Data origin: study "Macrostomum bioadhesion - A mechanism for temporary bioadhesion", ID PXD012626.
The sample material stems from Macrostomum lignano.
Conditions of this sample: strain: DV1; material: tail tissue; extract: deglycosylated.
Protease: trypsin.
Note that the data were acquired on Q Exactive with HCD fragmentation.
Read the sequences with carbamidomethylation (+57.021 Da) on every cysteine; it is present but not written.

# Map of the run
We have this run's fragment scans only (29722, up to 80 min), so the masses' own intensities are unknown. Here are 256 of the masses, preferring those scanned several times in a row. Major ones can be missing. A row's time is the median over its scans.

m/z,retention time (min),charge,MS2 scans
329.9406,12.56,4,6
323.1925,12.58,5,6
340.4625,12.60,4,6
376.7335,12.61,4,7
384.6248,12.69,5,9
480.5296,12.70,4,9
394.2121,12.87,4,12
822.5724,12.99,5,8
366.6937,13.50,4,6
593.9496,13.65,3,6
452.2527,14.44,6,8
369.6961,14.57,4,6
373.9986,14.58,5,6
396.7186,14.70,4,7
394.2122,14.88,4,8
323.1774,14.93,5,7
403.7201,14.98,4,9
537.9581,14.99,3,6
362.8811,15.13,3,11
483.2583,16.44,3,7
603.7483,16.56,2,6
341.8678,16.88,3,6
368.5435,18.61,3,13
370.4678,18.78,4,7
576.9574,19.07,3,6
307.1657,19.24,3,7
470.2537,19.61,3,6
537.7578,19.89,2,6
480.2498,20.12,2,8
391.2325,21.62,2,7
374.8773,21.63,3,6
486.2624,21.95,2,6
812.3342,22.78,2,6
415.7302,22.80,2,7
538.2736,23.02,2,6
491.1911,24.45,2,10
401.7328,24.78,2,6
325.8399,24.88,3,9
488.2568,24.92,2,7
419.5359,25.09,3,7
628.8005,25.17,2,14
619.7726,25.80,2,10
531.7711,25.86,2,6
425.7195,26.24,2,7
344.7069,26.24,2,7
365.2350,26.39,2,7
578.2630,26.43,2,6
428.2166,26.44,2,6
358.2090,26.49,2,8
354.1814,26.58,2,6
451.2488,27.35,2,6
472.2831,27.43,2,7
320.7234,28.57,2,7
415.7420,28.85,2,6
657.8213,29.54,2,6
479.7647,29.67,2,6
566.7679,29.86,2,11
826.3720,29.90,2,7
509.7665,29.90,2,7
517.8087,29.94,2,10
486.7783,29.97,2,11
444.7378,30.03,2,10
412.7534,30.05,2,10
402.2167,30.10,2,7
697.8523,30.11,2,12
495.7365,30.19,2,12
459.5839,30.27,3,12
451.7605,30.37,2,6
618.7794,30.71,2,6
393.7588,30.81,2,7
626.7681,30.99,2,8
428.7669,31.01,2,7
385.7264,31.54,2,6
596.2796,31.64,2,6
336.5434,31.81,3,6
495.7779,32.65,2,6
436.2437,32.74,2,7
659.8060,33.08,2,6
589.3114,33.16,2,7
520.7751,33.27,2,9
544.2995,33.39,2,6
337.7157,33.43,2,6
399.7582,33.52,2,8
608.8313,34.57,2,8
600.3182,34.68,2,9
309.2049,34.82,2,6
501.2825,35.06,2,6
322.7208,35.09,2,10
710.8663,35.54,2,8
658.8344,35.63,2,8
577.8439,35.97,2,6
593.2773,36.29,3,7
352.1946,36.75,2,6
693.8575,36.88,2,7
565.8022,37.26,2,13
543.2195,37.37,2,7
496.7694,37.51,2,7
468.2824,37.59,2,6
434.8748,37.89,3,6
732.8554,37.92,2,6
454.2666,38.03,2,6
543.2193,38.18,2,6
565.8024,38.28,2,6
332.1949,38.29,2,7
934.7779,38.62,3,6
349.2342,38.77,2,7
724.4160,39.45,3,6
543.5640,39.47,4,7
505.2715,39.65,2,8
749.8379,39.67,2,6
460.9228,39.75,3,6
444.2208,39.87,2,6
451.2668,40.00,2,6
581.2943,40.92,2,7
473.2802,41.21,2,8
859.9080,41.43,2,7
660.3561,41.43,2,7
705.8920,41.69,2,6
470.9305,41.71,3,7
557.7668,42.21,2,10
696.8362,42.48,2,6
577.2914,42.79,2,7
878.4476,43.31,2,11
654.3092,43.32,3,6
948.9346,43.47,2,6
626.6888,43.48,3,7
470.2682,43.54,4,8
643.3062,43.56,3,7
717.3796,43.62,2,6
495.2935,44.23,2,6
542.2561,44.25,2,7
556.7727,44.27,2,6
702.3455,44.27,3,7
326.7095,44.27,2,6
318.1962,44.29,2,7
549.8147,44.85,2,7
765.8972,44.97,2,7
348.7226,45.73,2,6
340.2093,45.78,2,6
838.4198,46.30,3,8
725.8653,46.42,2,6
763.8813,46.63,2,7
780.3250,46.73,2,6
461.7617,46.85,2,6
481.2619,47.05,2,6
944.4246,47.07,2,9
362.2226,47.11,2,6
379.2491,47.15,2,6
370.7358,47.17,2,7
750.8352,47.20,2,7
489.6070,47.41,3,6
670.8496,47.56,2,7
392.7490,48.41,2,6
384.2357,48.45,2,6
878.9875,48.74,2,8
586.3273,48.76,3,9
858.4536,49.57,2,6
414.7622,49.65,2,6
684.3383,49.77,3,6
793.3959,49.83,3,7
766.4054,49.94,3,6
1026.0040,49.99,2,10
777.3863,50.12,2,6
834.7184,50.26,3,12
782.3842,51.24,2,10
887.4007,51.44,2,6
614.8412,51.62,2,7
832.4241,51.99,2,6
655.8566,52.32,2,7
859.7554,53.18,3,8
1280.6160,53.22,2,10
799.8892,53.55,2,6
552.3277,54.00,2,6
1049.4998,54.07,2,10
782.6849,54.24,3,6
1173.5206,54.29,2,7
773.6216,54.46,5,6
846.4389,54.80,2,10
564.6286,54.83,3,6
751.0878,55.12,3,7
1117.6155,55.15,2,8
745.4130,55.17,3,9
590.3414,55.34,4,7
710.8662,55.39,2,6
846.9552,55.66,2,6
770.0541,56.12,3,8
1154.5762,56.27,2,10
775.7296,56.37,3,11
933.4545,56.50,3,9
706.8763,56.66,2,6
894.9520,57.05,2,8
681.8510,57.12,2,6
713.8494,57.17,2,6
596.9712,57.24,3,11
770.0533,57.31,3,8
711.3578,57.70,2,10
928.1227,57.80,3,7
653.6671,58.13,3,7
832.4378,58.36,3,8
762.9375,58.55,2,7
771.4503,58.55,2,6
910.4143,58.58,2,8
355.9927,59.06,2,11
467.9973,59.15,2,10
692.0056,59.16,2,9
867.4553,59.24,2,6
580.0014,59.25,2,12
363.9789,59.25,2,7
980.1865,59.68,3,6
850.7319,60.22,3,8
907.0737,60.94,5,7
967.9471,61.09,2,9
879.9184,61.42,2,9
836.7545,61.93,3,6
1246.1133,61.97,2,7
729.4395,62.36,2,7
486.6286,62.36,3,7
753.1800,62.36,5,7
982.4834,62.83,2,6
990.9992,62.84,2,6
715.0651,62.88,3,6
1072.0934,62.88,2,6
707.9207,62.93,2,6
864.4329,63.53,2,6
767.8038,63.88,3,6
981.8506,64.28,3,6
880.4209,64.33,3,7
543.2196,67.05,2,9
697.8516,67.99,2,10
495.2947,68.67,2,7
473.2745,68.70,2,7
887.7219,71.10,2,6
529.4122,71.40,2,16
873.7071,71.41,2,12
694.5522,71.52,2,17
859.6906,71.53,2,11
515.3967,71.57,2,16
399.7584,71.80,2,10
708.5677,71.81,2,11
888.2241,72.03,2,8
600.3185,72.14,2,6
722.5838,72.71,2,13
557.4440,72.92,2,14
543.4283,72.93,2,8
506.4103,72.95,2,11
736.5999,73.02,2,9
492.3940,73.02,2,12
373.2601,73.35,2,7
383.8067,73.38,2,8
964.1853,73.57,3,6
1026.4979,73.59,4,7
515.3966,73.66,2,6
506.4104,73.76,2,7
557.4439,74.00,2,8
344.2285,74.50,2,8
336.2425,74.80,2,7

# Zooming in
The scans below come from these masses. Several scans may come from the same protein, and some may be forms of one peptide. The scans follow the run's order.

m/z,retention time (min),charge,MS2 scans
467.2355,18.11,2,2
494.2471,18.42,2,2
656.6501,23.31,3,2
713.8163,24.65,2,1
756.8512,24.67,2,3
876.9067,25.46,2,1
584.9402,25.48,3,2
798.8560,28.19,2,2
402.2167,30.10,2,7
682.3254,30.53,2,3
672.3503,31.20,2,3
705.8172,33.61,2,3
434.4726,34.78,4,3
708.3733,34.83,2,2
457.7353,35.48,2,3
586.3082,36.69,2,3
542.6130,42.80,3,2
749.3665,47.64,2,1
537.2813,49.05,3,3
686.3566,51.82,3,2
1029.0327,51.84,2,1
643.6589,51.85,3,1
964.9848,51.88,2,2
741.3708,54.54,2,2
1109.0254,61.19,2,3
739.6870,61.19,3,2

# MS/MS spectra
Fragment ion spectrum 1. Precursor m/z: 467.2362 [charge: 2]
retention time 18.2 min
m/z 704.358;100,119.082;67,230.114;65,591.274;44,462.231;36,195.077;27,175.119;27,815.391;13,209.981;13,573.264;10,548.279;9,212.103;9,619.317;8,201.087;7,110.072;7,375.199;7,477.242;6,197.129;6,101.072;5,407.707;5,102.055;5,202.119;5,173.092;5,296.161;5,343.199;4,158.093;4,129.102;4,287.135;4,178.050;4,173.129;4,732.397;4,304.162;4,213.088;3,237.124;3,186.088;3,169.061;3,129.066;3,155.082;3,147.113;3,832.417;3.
Proposed peptides: {"TQLESAER": 0.99}
Peak identities:
704.36	y6+
230.11	b2+
591.27	y5+
462.23	y4+
175.12	y1+
815.39	y7-NH3+
573.26	y5-H2O+
212.10	b2-H2O+
201.09	internal AE
375.20	y3+
101.07	immonium Q
407.71	y7-H2O++
102.06	immonium E
202.12	a2+
173.09	internal AE-CO
343.20	b3+
158.09	y1-NH3+
287.14	y2-NH3+
304.16	y2+
213.09	b2-NH3+
832.42	y7+

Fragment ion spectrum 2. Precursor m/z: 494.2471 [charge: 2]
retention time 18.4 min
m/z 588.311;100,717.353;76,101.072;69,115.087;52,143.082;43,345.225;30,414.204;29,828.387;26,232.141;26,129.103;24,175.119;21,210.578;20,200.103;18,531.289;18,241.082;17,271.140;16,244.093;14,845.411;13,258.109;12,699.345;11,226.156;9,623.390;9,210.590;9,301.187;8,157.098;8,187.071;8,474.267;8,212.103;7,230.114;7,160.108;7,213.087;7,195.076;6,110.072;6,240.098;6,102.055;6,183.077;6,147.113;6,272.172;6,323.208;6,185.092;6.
Proposed peptides: {"AAQEGGELGR": 0.99}
Peak identities:
588.31	y6+
717.35	y7+
101.07	immonium Q
115.09	a2+
143.08	b2+
345.23	y3+
414.20	y8-H2O++
828.39	y8-NH3+
232.14	y2+
175.12	y1+
200.10	internal AQ
531.29	y5+
271.14	b3+
244.09	internal EGG
845.41	y8+
258.11	internal QE
699.35	y7-H2O+
187.07	internal EG
474.27	y4+
230.11	internal QE-CO
240.10	internal QE-H2O
102.06	immonium E

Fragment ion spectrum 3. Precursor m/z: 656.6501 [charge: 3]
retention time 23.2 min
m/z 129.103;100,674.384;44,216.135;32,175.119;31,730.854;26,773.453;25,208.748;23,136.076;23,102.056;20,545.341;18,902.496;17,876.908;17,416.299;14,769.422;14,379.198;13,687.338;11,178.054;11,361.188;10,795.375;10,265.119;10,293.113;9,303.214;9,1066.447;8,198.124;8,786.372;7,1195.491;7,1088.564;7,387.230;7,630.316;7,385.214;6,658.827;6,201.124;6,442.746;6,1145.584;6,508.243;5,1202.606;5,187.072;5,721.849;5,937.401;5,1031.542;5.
Proposed peptides: {"SKYESGGGGGGEEVEELKR": 0.99}
Peak identities:
674.38	y5+
216.14	b2+
175.12	y1+
730.85	y15++
773.45	y6+
136.08	immonium Y
102.06	immonium E
545.34	y4+
902.50	y7+
876.91	y17++
416.30	y3+
379.20	b3+
687.34	y14++
361.19	b3-H2O+
795.38	y16++
265.12	internal YE-CO
293.11	internal YE
303.21	y2+
1066.45	b12+
198.12	b2-H2O+
786.37	y16-H2O++
1195.49	b13+
1088.56	y9+
387.23	y6++
630.32	y12++
658.83	y13++
442.75	y7-H2O++
1145.58	y10+
508.24	b4+
1202.61	y11+
187.07	internal GE
721.85	y15-H2O++
937.40	b11+
1031.54	y8+

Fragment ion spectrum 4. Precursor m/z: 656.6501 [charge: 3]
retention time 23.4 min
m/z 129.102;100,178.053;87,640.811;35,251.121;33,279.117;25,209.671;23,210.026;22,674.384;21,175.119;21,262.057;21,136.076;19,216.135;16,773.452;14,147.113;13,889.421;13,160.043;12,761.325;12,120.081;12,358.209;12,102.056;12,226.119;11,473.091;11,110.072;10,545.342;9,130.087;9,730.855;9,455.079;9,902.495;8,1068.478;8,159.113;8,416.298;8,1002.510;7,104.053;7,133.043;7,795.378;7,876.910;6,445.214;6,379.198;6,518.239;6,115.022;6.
The same precursor as scan 3 and at about the same time. The peaks in common include scan 3's y3+, y4+, y5+, y6+, y7+, y15++, y16++ and y17++.
Proposed peptides: {"SKYESGGGGGGEEVEELKR": 0.99}
Peak identities:
674.38	y5+
175.12	y1+
136.08	immonium Y
216.14	b2+
773.45	y6+
102.06	immonium E
545.34	y4+
730.86	y15++
902.50	y7+
416.30	y3+
795.38	y16++
876.91	y17++
379.20	b3+

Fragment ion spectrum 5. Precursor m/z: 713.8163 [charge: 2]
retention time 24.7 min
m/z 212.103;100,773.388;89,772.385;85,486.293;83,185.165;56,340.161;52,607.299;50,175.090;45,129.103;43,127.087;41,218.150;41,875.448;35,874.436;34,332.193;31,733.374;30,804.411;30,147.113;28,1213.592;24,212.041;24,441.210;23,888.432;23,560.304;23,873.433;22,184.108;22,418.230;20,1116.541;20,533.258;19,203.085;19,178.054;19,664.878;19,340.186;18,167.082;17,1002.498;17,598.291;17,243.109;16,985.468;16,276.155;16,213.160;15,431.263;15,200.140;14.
Proposed peptides: {"AMDSM(ox)AATVDAEAK": 0.99}
Peak identities:
175.09	a2+
129.10	y1-H2O+
218.15	y2+
875.45	y9+
733.37	y7+
804.41	y8+
147.11	y1+
418.23	y4+
533.26	y5+
203.09	b2+
200.14	y2-H2O+
Apparently also in the isolation window: IVPNQTPDEVNAK/2 at m/z 712.87, with b2+ 213.16, y3+ 332.19, y4+ 431.26, y5+ 560.30, y7+ 772.39, y8+ 873.43

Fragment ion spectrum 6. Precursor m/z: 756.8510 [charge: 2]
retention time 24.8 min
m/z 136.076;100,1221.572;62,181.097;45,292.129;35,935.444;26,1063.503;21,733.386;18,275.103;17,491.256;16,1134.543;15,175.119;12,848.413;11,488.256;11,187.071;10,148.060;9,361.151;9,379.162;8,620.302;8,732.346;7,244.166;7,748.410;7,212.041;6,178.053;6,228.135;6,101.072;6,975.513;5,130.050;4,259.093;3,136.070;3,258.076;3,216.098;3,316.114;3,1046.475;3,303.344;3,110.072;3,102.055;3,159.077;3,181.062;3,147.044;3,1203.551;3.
Proposed peptides: {"YQSAQSDLESTQR": 0.99}
Peak identities:
136.08	immonium Y
1221.57	y11+
292.13	b2+
935.44	y8+
1063.50	y9+
733.39	y6+
275.10	b2-NH3+
491.26	y4+
1134.54	y10+
175.12	y1+
848.41	y7+
361.15	b3-H2O+
379.16	b3+
620.30	y5+
101.07	immonium Q
216.10	internal QS
1046.48	y9-NH3+
102.06	immonium E
159.08	internal SA
1203.55	y11-H2O+

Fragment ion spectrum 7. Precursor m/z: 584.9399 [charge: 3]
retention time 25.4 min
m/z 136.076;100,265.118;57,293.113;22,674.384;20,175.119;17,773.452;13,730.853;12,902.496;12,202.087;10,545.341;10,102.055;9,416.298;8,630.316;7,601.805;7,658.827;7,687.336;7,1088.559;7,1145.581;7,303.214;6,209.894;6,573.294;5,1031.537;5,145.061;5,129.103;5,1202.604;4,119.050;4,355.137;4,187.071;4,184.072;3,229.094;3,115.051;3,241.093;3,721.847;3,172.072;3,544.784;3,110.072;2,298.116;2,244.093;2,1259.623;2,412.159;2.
Compared with scan 3, this peptide measures about 215.13 Da lighter. The peaks in common include that scan's y8+, y9+, y10+, y11+, y12++, y13++, y14++ and y15++. Shifted by that mass: scan 3's b4+ to 293.11 (b2+ here).
Proposed peptides: {"YESGGGGGGEEVEELKR": 0.99}
Peak identities:
136.08	immonium Y
265.12	a2+
293.11	b2+
674.38	y5+
175.12	y1+
773.45	y6+
730.85	y15++
902.50	y7+
545.34	y4+
102.06	immonium E
416.30	y3+
630.32	y12++
601.81	y11++
658.83	y13++
687.34	y14++
1088.56	y9+
1145.58	y10+
303.21	y2+
573.29	y10++
1031.54	y8+
145.06	internal SG
1202.60	y11+
187.07	internal GE
229.09	internal GGGG
115.05	internal GG
721.85	y15-H2O++
172.07	internal GGG
544.78	y9++
244.09	internal GGE
1259.62	y12+

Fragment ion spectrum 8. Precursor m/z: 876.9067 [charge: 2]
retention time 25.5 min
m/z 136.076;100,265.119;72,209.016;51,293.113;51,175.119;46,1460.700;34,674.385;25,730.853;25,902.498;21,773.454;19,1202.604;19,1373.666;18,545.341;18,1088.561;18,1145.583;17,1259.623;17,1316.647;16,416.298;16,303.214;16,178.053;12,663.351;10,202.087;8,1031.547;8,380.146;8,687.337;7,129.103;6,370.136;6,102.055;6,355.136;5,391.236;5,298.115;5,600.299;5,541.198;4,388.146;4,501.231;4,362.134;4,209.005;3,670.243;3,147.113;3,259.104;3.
The same neutral mass as scan 7, in a different charge state and at about the same time. Recurring here: scan 7's y7+, y8+, y9+, y10+, y11+, y12+, y14++ and y15++.
Proposed peptides: {"YESGGGGGGEEVEELKR": 0.99}
Peak identities:
136.08	immonium Y
265.12	a2+
293.11	b2+
175.12	y1+
1460.70	y15+
674.39	y5+
730.85	y15++
902.50	y7+
773.45	y6+
1202.60	y11+
1373.67	y14+
545.34	y4+
1088.56	y9+
1145.58	y10+
1259.62	y12+
1316.65	y13+
416.30	y3+
303.21	y2+
1031.55	y8+
380.15	b3+
687.34	y14++
102.06	immonium E
362.13	b3-H2O+
259.10	internal SGGG

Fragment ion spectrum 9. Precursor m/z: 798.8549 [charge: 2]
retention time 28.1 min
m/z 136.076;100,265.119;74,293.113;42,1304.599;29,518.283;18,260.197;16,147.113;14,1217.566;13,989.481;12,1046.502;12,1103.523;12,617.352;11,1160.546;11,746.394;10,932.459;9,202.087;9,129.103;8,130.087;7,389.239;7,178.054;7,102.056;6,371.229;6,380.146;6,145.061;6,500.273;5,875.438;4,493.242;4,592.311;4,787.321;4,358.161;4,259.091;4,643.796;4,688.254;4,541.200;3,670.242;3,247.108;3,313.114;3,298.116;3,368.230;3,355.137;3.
Relative to scan 7, this peptide measures about 156.10 Da lighter. Shared peaks include that scan's b2+. Shifted by that mass: scan 7's y2+ to 147.11 (y1+ here), y3+ to 260.20 (y2+ here), y4+ to 389.24 (y3+ here), y5+ to 518.28 (y4+ here), y6+ to 617.35 (y5+ here).
Proposed peptides: {"YESGGGGGGEEVEELK": 0.99}
Peak identities:
136.08	immonium Y
265.12	a2+
293.11	b2+
1304.60	y14+
518.28	y4+
260.20	y2+
147.11	y1+
1217.57	y13+
989.48	y9+
1046.50	y10+
1103.52	y11+
617.35	y5+
1160.55	y12+
746.39	y6+
932.46	y8+
129.10	y1-H2O+
130.09	y1-NH3+
389.24	y3+
102.06	immonium E
371.23	y3-H2O+
380.15	b3+
145.06	internal SG
500.27	y4-H2O+
875.44	y7+
358.16	internal EEV
259.09	internal EE
643.80	y14-H2O++

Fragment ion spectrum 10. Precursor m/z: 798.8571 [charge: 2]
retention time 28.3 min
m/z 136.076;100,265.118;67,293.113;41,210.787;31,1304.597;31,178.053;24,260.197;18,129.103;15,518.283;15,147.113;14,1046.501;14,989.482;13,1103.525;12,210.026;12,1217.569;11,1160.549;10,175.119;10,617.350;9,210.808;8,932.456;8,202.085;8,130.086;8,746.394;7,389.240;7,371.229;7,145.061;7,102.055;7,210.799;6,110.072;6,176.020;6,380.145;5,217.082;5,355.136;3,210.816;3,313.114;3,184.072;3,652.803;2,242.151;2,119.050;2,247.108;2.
Same precursor as scan 9 and at about the same time. The peaks in common include that scan's y6+, y8+, y9+, y10+, y11+, y12+, y13+ and y14+.
Proposed peptides: {"YESGGGGGGEEVEELK": 0.99}
Peak identities:
136.08	immonium Y
265.12	a2+
293.11	b2+
1304.60	y14+
260.20	y2+
129.10	y1-H2O+
518.28	y4+
147.11	y1+
1046.50	y10+
989.48	y9+
1103.53	y11+
1217.57	y13+
1160.55	y12+
617.35	y5+
932.46	y8+
130.09	y1-NH3+
746.39	y6+
389.24	y3+
371.23	y3-H2O+
145.06	internal SG
102.06	immonium E
380.15	b3+
217.08	internal ES
652.80	y14++

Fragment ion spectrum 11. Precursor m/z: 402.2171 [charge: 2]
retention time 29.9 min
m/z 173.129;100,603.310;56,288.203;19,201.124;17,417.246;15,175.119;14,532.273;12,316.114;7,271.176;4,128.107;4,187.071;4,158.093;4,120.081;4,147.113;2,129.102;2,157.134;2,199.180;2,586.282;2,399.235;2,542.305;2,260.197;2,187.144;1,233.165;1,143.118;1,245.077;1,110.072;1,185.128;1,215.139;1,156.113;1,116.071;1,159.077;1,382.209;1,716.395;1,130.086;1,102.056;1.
Proposed peptides: {"SLADEIR": 0.99}
Peak identities:
173.13	a2+
603.31	y5+
288.20	y2+
201.12	b2+
417.25	y3+
175.12	y1+
532.27	y4+
316.11	internal ADE
271.18	y2-NH3+
187.07	internal AD
158.09	y1-NH3+
157.13	internal LA-CO
586.28	y5-NH3+
399.24	y3-H2O+
245.08	internal DE
185.13	internal LA
159.08	internal AD-CO
716.40	y6+
102.06	immonium E

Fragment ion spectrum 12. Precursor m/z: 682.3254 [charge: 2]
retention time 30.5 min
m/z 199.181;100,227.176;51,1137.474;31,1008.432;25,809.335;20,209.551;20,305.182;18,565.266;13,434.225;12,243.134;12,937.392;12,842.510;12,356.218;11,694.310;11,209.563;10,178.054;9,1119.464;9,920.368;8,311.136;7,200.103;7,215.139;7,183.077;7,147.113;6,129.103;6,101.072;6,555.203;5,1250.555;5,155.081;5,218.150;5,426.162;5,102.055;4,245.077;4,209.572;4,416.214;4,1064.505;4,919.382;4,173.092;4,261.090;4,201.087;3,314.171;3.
Proposed peptides: {"LLEAQDEMESAK": 0.99}
Peak identities:
199.18	a2+
227.18	b2+
1137.47	y10+
1008.43	y9+
809.34	y7+
305.18	y3+
565.27	y5+
434.23	y4+
243.13	internal LE
937.39	y8+
356.22	b3+
694.31	y6+
1119.46	y10-H2O+
920.37	y8-NH3+
200.10	internal AQ
215.14	internal LE-CO
183.08	internal EA-H2O
147.11	y1+
129.10	y1-H2O+
101.07	immonium Q
1250.56	y11+
218.15	y2+
102.06	immonium E
245.08	internal DE
416.21	y4-H2O+
919.38	y8-H2O+
173.09	internal EA-CO
261.09	internal EM
201.09	internal EA
314.17	internal LEA

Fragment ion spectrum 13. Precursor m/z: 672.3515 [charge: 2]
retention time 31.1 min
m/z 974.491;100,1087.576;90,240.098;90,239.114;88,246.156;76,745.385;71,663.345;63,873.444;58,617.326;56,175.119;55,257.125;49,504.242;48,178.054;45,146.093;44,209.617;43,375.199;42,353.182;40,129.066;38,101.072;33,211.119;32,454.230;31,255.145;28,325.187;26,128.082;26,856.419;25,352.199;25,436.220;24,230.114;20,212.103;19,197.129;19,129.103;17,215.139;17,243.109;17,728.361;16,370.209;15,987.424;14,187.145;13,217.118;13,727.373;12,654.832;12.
Proposed peptides: {"QQLTQQLEEAR": 0.99}
Peak identities:
974.49	y8+
1087.58	y9+
240.10	b2-NH3+
239.11	b2-H2O+
246.16	y2+
745.39	y6+
663.35	precursor-H2O++
873.44	y7+
617.33	y5+
175.12	y1+
257.13	b2+
504.24	y4+
375.20	y3+
353.18	b3-NH3+
101.07	a1+
454.23	b4-NH3+
856.42	y7-NH3+
352.20	b3-H2O+
230.11	internal TQ
212.10	internal TQ-H2O
197.13	internal LT-H2O
215.14	internal LT
728.36	y6-NH3+
370.21	b3+
187.15	internal LT-CO
727.37	b6+

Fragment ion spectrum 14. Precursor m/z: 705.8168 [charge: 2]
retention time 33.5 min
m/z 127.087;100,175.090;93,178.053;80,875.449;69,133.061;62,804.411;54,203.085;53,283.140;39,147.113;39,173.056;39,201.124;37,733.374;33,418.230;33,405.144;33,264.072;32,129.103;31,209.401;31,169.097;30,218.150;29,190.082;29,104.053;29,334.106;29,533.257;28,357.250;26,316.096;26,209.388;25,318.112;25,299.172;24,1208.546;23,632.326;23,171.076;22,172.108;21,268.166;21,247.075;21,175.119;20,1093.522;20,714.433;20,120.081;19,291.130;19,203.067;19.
Relative to scan 5, this peptide measures about 16.00 Da lighter. Recurring here: scan 5's b2+, y1+, y2+, y4+, y5+, y7+, y8+ and y9+.
Proposed peptides: {"AMDSMAATVDAEAK": 0.99}
Peak identities:
175.09	a2+
875.45	y9+
804.41	y8+
203.09	b2+
147.11	y1+
201.12	y2-NH3+
733.37	y7+
418.23	y4+
405.14	b4+
129.10	y1-H2O+
218.15	y2+
104.05	immonium M
334.11	internal MDS
533.26	y5+
316.10	internal MDS-H2O
318.11	b3+
1208.55	y12+
632.33	y6+
247.08	internal MD
1093.52	y11+
203.07	internal DS

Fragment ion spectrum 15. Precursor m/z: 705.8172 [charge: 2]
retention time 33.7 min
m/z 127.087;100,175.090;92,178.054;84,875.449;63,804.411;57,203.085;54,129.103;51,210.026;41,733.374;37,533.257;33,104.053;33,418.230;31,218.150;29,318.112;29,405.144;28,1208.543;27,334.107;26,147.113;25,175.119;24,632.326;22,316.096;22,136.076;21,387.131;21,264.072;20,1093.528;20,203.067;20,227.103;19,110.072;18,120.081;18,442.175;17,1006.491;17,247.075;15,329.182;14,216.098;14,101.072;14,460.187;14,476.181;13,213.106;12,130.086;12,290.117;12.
The same precursor as scan 14 and at about the same time. Recurring here: scan 14's y4+, y5+, y6+, y7+, y8+, y9+, y11+ and y12+.
Proposed peptides: {"AMDSMAATVDAEAK": 0.99}
Peak identities:
175.09	a2+
875.45	y9+
804.41	y8+
203.09	b2+
129.10	y1-H2O+
733.37	y7+
533.26	y5+
104.05	immonium M
418.23	y4+
218.15	y2+
318.11	b3+
405.14	b4+
1208.54	y12+
334.11	internal MDS
147.11	y1+
632.33	y6+
316.10	internal MDS-H2O
387.13	b4-H2O+
1093.53	y11+
203.07	internal DS
1006.49	y10+
247.08	internal MD
329.18	y3-H2O+
130.09	y1-NH3+
290.12	a3+

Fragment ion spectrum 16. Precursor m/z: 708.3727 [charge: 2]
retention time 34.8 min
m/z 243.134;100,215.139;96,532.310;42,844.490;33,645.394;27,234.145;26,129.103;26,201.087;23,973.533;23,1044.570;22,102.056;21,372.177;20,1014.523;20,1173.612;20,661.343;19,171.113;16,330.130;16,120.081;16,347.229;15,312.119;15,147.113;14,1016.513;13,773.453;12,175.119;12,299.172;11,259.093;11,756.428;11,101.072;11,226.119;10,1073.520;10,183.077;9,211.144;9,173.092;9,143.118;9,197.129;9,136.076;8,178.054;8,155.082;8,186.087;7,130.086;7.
Proposed peptides: {"LEEAEAQLGQLSK": 0.99}
Peak identities:
243.13	b2+
215.14	a2+
532.31	y5+
844.49	y8+
645.39	y6+
234.15	y2+
129.10	y1-H2O+
201.09	internal EA
973.53	y9+
1044.57	y10+
102.06	immonium E
372.18	b3+
1173.61	y11+
171.11	internal LG
330.13	internal EEA
347.23	y3+
312.12	internal EEA-H2O
147.11	y1+
773.45	y7+
299.17	internal QLG
259.09	internal EE
756.43	y7-NH3+
101.07	immonium Q
183.08	internal EA-H2O
173.09	internal EA-CO
143.12	internal LG-CO
186.09	internal GQ
130.09	y1-NH3+

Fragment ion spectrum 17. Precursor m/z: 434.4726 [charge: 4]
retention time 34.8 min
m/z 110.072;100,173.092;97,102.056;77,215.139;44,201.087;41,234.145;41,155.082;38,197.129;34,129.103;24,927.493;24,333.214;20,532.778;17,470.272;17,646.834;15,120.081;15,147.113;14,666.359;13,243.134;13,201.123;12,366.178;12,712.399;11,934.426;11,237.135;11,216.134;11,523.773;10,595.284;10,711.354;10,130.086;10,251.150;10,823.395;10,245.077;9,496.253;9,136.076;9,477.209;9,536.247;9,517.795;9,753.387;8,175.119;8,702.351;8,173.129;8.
Proposed peptides: {"AELEDLHSQLEHVSK": 0.99}
Peak identities:
110.07	immonium H
173.09	a2+
102.06	immonium E
215.14	internal EL-CO
201.09	b2+
234.15	y2+
129.10	y1-H2O+
927.49	y8+
333.21	y3+
532.78	y9++
470.27	y4+
646.83	y11++
147.11	y1+
243.13	internal EL
366.18	internal DLH
712.40	y6+
237.14	internal HV
216.13	y2-H2O+
523.77	y9-H2O++
711.35	y12++
130.09	y1-NH3+
251.15	internal LH
245.08	internal ED
702.35	y12-H2O++

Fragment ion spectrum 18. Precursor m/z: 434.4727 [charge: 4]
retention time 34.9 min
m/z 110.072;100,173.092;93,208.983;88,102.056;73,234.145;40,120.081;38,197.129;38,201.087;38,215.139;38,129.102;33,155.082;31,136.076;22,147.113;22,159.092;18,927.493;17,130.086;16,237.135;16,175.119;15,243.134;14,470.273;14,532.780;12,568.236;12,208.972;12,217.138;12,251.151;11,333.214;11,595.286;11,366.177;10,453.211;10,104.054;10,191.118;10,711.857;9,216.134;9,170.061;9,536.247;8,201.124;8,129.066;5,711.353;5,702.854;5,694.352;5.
Same precursor as scan 17 and at about the same time. Shared peaks include that scan's b2+, y1+, y2+, y3+, y4+, y8+, y9++ and y12++.
Proposed peptides: {"AELEDLHSQLEHVSK": 0.99}
Peak identities:
110.07	immonium H
173.09	a2+
102.06	immonium E
234.15	y2+
201.09	b2+
215.14	internal EL-CO
129.10	y1-H2O+
147.11	y1+
927.49	y8+
130.09	y1-NH3+
237.14	internal HV
243.13	internal EL
470.27	y4+
532.78	y9++
251.15	internal LH
333.21	y3+
366.18	internal DLH
453.21	internal DLHS
216.13	y2-H2O+
711.35	y12++

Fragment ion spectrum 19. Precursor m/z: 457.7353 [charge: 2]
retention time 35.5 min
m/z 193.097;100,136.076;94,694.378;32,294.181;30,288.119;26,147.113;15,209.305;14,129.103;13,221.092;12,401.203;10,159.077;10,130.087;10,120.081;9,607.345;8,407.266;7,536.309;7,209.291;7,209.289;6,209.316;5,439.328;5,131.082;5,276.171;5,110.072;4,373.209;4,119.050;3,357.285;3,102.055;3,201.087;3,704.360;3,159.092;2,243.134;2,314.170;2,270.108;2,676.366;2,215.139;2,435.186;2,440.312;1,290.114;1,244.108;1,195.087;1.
Proposed peptides: {"GYSAEIFK": 0.99}
Peak identities:
193.10	a2+
136.08	immonium Y
694.38	y6+
294.18	y2+
288.12	internal SAE
147.11	y1+
129.10	y1-H2O+
221.09	b2+
401.20	internal SAEI
159.08	internal SA
130.09	y1-NH3+
120.08	immonium F
607.35	y5+
407.27	y3+
536.31	y4+
131.08	internal SA-CO
276.17	y2-H2O+
102.06	immonium E
201.09	internal AE
243.13	internal EI
314.17	internal AEI
270.11	internal SAE-H2O
676.37	y6-H2O+
215.14	internal EI-CO
290.11	b3-H2O+

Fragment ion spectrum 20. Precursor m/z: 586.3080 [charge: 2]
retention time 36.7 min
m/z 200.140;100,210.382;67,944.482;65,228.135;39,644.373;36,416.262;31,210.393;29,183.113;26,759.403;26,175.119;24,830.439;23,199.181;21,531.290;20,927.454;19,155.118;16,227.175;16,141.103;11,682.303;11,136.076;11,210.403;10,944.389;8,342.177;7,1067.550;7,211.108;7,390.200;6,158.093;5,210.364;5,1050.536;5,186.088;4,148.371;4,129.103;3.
Proposed peptides: {"NLNADLDQLR": 0.50, "NLNADLDQIR": 0.50}
Mass alone cannot separate the I and L versions.
Peak identities for the first candidate:
200.14	a2+
944.48	y8+
228.14	b2+
644.37	y5+
416.26	y3+
759.40	y6+
175.12	y1+
830.44	y7+
531.29	y4+
927.45	y8-NH3+
342.18	b3+
211.11	b2-NH3+
158.09	y1-NH3+
186.09	internal NA

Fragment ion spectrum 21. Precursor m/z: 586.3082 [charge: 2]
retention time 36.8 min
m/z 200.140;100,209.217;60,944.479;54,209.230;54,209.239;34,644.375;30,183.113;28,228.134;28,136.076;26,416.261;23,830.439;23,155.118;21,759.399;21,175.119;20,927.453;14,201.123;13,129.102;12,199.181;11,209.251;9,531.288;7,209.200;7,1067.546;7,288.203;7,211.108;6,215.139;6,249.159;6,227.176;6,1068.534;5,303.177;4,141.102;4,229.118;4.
Proposed peptides: {"NLNADLDQLR": 0.50, "NLNADLDQIR": 0.50}
Mass alone cannot separate the I and L versions.
Peak identities for the first candidate:
200.14	a2+
944.48	y8+
644.38	y5+
228.13	b2+
416.26	y3+
830.44	y7+
759.40	y6+
175.12	y1+
927.45	y8-NH3+
201.12	internal DL-CO
531.29	y4+
288.20	y2+
211.11	b2-NH3+
229.12	internal DL

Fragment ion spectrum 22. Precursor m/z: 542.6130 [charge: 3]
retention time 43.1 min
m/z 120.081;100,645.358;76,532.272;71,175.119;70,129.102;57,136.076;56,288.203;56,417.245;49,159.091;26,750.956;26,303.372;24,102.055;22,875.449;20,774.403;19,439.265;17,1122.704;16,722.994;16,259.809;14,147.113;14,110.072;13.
Proposed peptides: {"KLNM(ox)FTTELDELR": 0.99}
Peak identities:
120.08	immonium F
645.36	y5+
532.27	y4+
175.12	y1+
288.20	y2+
417.25	y3+
102.06	immonium E
875.45	y7+
774.40	y6+
439.27	b4-CH4SO+

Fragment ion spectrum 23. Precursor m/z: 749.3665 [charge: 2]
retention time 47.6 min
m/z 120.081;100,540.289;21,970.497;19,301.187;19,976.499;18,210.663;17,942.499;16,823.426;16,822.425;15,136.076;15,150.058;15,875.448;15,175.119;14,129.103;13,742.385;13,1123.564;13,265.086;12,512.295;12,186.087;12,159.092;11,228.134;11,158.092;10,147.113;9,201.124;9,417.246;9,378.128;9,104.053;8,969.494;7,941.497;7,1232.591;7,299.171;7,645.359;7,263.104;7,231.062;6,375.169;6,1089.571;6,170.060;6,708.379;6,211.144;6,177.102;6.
Against scan 22, the neutral mass is about 128.10 Da lighter. Recurring here: scan 22's y1+, y3+, y5+ and y7+.
Proposed peptides: {"LNM(ox)FTTELDELR": 0.99}
Peak identities:
120.08	immonium F
976.50	y8+
875.45	y7+
175.12	y1+
1123.56	y9+
228.13	b2+
158.09	y1-NH3+
417.25	y3+
104.05	immonium M
645.36	y5+
375.17	b3+

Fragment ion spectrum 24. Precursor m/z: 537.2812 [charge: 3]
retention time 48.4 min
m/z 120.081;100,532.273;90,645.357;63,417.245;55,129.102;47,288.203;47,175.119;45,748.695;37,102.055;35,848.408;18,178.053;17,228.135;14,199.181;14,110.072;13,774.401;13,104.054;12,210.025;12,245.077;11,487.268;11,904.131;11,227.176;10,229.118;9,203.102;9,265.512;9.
Compared with scan 22, this peptide measures about 16.00 Da lighter. Recurring here: scan 22's y1+, y2+, y3+, y4+, y5+ and y6+.
Proposed peptides: {"KLNMFTTELDELR": 0.99}
Peak identities:
120.08	immonium F
532.27	y4+
645.36	y5+
417.25	y3+
288.20	y2+
175.12	y1+
102.06	immonium E
228.14	internal LN
774.40	y6+
104.05	immonium M
245.08	internal DE
487.27	b4+
229.12	internal LD
203.10	internal TT

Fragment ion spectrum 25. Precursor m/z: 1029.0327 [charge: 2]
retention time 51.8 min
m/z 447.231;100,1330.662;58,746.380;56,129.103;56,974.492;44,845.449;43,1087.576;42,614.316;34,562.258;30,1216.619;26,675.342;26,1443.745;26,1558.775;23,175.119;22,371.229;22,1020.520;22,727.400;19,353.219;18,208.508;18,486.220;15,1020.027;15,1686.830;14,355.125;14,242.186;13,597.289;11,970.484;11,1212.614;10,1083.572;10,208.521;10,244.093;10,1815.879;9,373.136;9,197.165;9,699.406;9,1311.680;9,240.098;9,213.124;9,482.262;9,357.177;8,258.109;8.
Proposed peptides: {"KLEQDINELEVALDSANR": 0.99}
Peak identities:
447.23	y4+
1330.66	y12+
746.38	y7+
974.49	y9+
845.45	y8+
1087.58	y10+
614.32	b5+
562.26	y5+
1216.62	y11+
675.34	y6+
1443.75	y13+
1558.78	y14+
175.12	y1+
371.23	b3+
1020.52	precursor-NH3++
727.40	b6+
353.22	b3-H2O+
486.22	internal LEQD
1020.03	precursor-H2O++
1686.83	y15+
355.13	internal EQD-H2O
242.19	b2+
597.29	b5-NH3+
970.48	b8+
1212.61	b10+
1083.57	b9+
244.09	internal QD
1815.88	y16+
373.14	internal EQD
699.41	a6+
1311.68	b11+
240.10	internal EQ-H2O
482.26	b4-NH3+
357.18	internal QDI
258.11	internal EQ

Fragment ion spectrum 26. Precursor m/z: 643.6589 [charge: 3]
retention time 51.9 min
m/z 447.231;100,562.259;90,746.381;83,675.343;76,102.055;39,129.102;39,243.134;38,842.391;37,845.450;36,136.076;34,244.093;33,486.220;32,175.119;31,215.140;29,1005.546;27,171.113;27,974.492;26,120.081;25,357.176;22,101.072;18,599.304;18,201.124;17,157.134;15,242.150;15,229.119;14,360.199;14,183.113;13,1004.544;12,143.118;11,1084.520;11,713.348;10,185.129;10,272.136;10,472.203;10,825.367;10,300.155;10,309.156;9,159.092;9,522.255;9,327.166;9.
Against scan 25, this peptide measures about 128.10 Da lighter. The peaks in common include scan 25's y1+, y4+, y5+, y6+, y7+, y8+ and y9+. Shifted by that mass: that scan's b3+ to 243.13 (b2+ here), b5+ to 486.22 (b4+ here), b6+ to 599.30 (b5+ here), b8+ to 842.39 (b7+ here), b10+ to 1084.52 (b9+ here).
Proposed peptides: {"LEQDINELEVALDSANR": 0.99}
Peak identities:
447.23	y4+
562.26	y5+
746.38	y7+
675.34	y6+
102.06	immonium E
243.13	b2+
842.39	b7+
845.45	y8+
244.09	internal QD
486.22	b4+
175.12	y1+
215.14	a2+
171.11	internal VA
974.49	y9+
357.18	internal QDI
101.07	immonium Q
599.30	b5+
201.12	internal DI-CO
157.13	internal AL-CO
229.12	internal DI
360.20	y3+
143.12	internal VA-CO
1084.52	b9+
713.35	b6+
185.13	internal AL
272.14	y2-NH3+
472.20	internal DINE
825.37	b7-NH3+
300.16	internal EVA

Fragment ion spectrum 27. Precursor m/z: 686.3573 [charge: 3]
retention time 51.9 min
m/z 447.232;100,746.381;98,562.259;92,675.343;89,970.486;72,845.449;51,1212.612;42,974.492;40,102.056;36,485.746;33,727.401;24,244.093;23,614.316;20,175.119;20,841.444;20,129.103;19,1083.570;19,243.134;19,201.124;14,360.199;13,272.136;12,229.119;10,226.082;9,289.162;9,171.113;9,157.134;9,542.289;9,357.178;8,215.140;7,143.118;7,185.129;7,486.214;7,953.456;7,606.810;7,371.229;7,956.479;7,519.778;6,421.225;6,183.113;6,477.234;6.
The same neutral mass as scan 25, at another charge and at about the same time. Recurring here: that scan's b10+, y1+, y4+, y5+, y6+, y7+, y8+ and y9+.
Proposed peptides: {"KLEQDINELEVALDSANR": 0.99}
Peak identities:
447.23	y4+
746.38	y7+
562.26	y5+
675.34	y6+
970.49	b8+
845.45	y8+
1212.61	b10+
974.49	y9+
102.06	immonium E
485.75	b8++
727.40	b6+
244.09	internal QD
614.32	b5+
175.12	y1+
841.44	b7+
1083.57	b9+
243.13	internal LE
201.12	internal DI-CO
360.20	y3+
272.14	y2-NH3+
229.12	internal DI
289.16	y2+
171.11	internal VA
157.13	internal AL-CO
542.29	b9++
357.18	internal QDI
215.14	internal LE-CO
143.12	internal VA-CO
185.13	internal AL
953.46	b8-NH3+
606.81	b10++
371.23	b3+
956.48	y9-H2O+
421.23	b7++
477.23	b8-NH3++

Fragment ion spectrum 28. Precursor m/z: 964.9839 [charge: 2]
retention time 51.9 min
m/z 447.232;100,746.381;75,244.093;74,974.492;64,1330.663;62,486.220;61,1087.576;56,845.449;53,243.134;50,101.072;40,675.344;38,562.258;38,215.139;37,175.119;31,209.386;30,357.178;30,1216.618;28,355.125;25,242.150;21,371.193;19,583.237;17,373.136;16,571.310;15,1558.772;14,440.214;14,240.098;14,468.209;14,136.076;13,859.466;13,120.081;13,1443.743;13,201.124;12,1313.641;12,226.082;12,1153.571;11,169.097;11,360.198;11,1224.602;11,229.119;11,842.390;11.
The same neutral mass as scan 26, in a different charge state and at about the same time. The peaks in common include scan 26's y1+, y3+, y4+, y5+, y6+, y7+, y8+ and y9+.
Proposed peptides: {"LEQDINELEVALDSANR": 0.99}
Peak identities:
447.23	y4+
746.38	y7+
244.09	internal QD
974.49	y9+
1330.66	y12+
486.22	b4+
1087.58	y10+
845.45	y8+
243.13	b2+
101.07	immonium Q
675.34	y6+
562.26	y5+
215.14	a2+
175.12	y1+
357.18	internal QDI
1216.62	y11+
355.13	internal EQD-H2O
371.19	b3+
373.14	internal EQD
1558.77	y14+
468.21	b4-H2O+
1443.74	y13+
201.12	internal DI-CO
1313.64	y12-NH3+
360.20	y3+
229.12	internal DI
842.39	b7+

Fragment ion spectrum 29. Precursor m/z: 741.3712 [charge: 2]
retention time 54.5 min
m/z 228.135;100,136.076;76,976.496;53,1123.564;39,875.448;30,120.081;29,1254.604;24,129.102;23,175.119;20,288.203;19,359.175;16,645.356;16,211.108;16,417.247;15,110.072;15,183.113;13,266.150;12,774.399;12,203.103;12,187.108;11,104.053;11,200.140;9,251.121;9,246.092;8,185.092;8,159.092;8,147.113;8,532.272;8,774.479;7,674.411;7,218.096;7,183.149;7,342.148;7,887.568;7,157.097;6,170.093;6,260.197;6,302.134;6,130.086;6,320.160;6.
Compared with scan 23, this peptide measures about 15.99 Da lighter. Shared peaks include that scan's b2+, y1+, y3+, y5+, y7+, y8+ and y9+. Moved by the same mass: scan 23's b3+ to 359.18.
Proposed peptides: {"LNMFTTELDELR": 0.99}
Peak identities:
228.14	b2+
976.50	y8+
1123.56	y9+
875.45	y7+
120.08	immonium F
1254.60	y10+
175.12	y1+
288.20	y2+
359.18	b3+
645.36	y5+
211.11	b2-NH3+
417.25	y3+
774.40	y6+
203.10	internal TT
104.05	immonium M
200.14	a2+
246.09	internal NM
185.09	internal TT-H2O
532.27	y4+
218.10	internal NM-CO
342.15	b3-NH3+

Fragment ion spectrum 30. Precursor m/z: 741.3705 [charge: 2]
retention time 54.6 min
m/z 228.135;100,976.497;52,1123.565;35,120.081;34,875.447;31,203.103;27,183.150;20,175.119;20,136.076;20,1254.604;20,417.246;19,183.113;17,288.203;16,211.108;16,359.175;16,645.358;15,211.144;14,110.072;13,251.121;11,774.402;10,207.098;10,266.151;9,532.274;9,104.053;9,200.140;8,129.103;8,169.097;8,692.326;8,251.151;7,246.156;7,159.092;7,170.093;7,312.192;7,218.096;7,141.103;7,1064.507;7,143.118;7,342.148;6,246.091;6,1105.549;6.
Same precursor as scan 29 and at about the same time. Recurring here: scan 29's y3+, y4+, y5+, y6+, y7+, y8+, y9+ and y10+.
Proposed peptides: {"LNMFTTELDELR": 0.99}
Peak identities:
228.14	b2+
976.50	y8+
1123.57	y9+
120.08	immonium F
875.45	y7+
203.10	internal TT
175.12	y1+
1254.60	y10+
417.25	y3+
288.20	y2+
211.11	b2-NH3+
359.18	b3+
645.36	y5+
774.40	y6+
532.27	y4+
104.05	immonium M
200.14	a2+
218.10	internal NM-CO
342.15	b3-NH3+
246.09	internal NM
1105.55	y9-H2O+

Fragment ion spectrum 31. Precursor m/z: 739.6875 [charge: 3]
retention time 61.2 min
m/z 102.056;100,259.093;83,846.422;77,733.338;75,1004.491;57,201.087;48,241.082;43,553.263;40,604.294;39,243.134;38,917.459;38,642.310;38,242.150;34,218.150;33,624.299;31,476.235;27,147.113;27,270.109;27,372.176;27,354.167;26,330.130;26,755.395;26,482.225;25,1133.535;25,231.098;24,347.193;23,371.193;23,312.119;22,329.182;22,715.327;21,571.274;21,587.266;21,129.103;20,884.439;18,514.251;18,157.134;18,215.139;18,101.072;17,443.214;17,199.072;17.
Proposed peptides: {"EELQAALEEAESALEQEEAK": 0.99}
Peak identities:
102.06	a1+
259.09	b2+
846.42	y7+
733.34	y6+
1004.49	y9+
201.09	internal EA
241.08	b2-H2O+
553.26	b5-H2O+
604.29	y5+
243.13	internal EL
917.46	y8+
642.31	b6+
242.15	internal LQ
218.15	y2+
624.30	b6-H2O+
476.24	y4+
147.11	y1+
372.18	b3+
354.17	b3-H2O+
330.13	internal EEA
755.40	b7+
482.23	b4-H2O+
1133.54	y10+
231.10	a2+
347.19	y3+
371.19	internal ELQ
312.12	internal EEA-H2O
329.18	y3-H2O+
715.33	y6-H2O+
571.27	b5+
587.27	y5-NH3+
129.10	y1-H2O+
884.44	b8+
215.14	internal EL-CO
101.07	immonium Q
443.21	internal ALEE

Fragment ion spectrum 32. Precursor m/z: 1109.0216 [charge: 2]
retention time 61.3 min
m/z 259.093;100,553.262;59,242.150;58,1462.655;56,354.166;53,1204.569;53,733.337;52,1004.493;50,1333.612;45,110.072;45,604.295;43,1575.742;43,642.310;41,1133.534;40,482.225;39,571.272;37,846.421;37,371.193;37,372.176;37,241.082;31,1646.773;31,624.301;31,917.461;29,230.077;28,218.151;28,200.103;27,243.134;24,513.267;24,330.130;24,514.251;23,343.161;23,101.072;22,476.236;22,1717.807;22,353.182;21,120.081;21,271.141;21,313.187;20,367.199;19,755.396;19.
The same neutral mass as scan 31, at another charge and at about the same time. Shared peaks include scan 31's y2+, y4+, y5+, y6+, y7+, y8+, y9+ and y10+.
Proposed peptides: {"EELQAALEEAESALEQEEAK": 0.99}
Peak identities:
259.09	b2+
553.26	b5-H2O+
242.15	internal LQ
1462.66	y13+
354.17	b3-H2O+
1204.57	y11+
733.34	y6+
1004.49	y9+
1333.61	y12+
604.30	y5+
1575.74	y14+
642.31	b6+
1133.53	y10+
482.23	b4-H2O+
571.27	b5+
846.42	y7+
371.19	internal ELQ
372.18	b3+
241.08	b2-H2O+
1646.77	y15+
624.30	b6-H2O+
917.46	y8+
218.15	y2+
200.10	internal QA
243.13	internal EL
330.13	internal EEA
101.07	immonium Q
476.24	y4+
1717.81	y16+
353.18	internal ELQ-H2O
271.14	internal QAA
313.19	internal LQA
755.40	b7+

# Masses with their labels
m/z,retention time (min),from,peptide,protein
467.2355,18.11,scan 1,TQLESAER,Myosin heavy chain (A0A267EE99)
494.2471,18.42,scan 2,AAQEGGELGR,Myosin heavy chain (A0A267EE99)
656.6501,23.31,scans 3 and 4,SKYESGGGGGGEEVEELKR,Myosin heavy chain (A0A267EE99)
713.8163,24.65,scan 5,AMDSM(ox)AATVDAEAK,Myosin heavy chain (A0A267EE99)
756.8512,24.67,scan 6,YQSAQSDLESTQR,Myosin heavy chain (A0A267EE99)
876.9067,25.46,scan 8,YESGGGGGGEEVEELKR,Myosin heavy chain (A0A267EE99)
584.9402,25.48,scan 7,YESGGGGGGEEVEELKR,Myosin heavy chain (A0A267EE99)
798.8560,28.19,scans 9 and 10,YESGGGGGGEEVEELK,Myosin heavy chain (A0A267EE99)
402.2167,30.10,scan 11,SLADEIR,Myosin heavy chain (A0A267EE99)
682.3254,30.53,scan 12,LLEAQDEMESAK,Myosin heavy chain (A0A267EE99)
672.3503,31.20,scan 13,QQLTQQLEEAR,Myosin heavy chain (A0A267EE99)
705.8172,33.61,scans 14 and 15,AMDSMAATVDAEAK,Myosin heavy chain (A0A267EE99)
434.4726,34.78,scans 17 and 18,AELEDLHSQLEHVSK,Myosin heavy chain (A0A267EE99)
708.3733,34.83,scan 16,LEEAEAQLGQLSK,Myosin heavy chain (A0A267EE99)
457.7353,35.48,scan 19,GYSAEIFK,Myosin heavy chain (A0A267EE99)
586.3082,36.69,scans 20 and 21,NLNADLDQLR (I or L uncertain),Myosin heavy chain (A0A267EE99)
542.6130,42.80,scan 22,KLNM(ox)FTTELDELR,Myosin heavy chain (A0A267EE99)
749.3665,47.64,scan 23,LNM(ox)FTTELDELR,Myosin heavy chain (A0A267EE99)
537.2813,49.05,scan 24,KLNMFTTELDELR,Myosin heavy chain (A0A267EE99)
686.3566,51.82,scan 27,KLEQDINELEVALDSANR,Myosin heavy chain (A0A267EE99)
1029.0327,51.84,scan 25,KLEQDINELEVALDSANR,Myosin heavy chain (A0A267EE99)
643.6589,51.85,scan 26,LEQDINELEVALDSANR,Myosin heavy chain (A0A267EE99)
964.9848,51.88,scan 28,LEQDINELEVALDSANR,Myosin heavy chain (A0A267EE99)
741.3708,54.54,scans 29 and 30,LNMFTTELDELR,Myosin heavy chain (A0A267EE99)
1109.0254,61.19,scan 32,EELQAALEEAESALEQEEAK,Myosin heavy chain (A0A267EE99)
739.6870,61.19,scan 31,EELQAALEEAESALEQEEAK,Myosin heavy chain (A0A267EE99)

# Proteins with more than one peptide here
- Scans 1, 2, 3, 4, 5, 6, 7, 8, 9, 10, 11, 12, 13, 14, 15, 16, 17, 18, 19, 20, 21, 22, 23, 24, 25, 26, 27, 28, 29, 30, 31 and 32: 19 peptides of Myosin heavy chain (BOX15_Mlig030327g1, A0A267EE99). These scans cover residues 1223-1237, 1277-1286, 1288-1300, 1303-1313, 1332-1341, 1370-1388, 1394-1405, 1457-1469, 1473-1480, 1501-1507, 1535-1554, 1590-1603, 1614-1631 and 1674-1694 of its 1943 residues.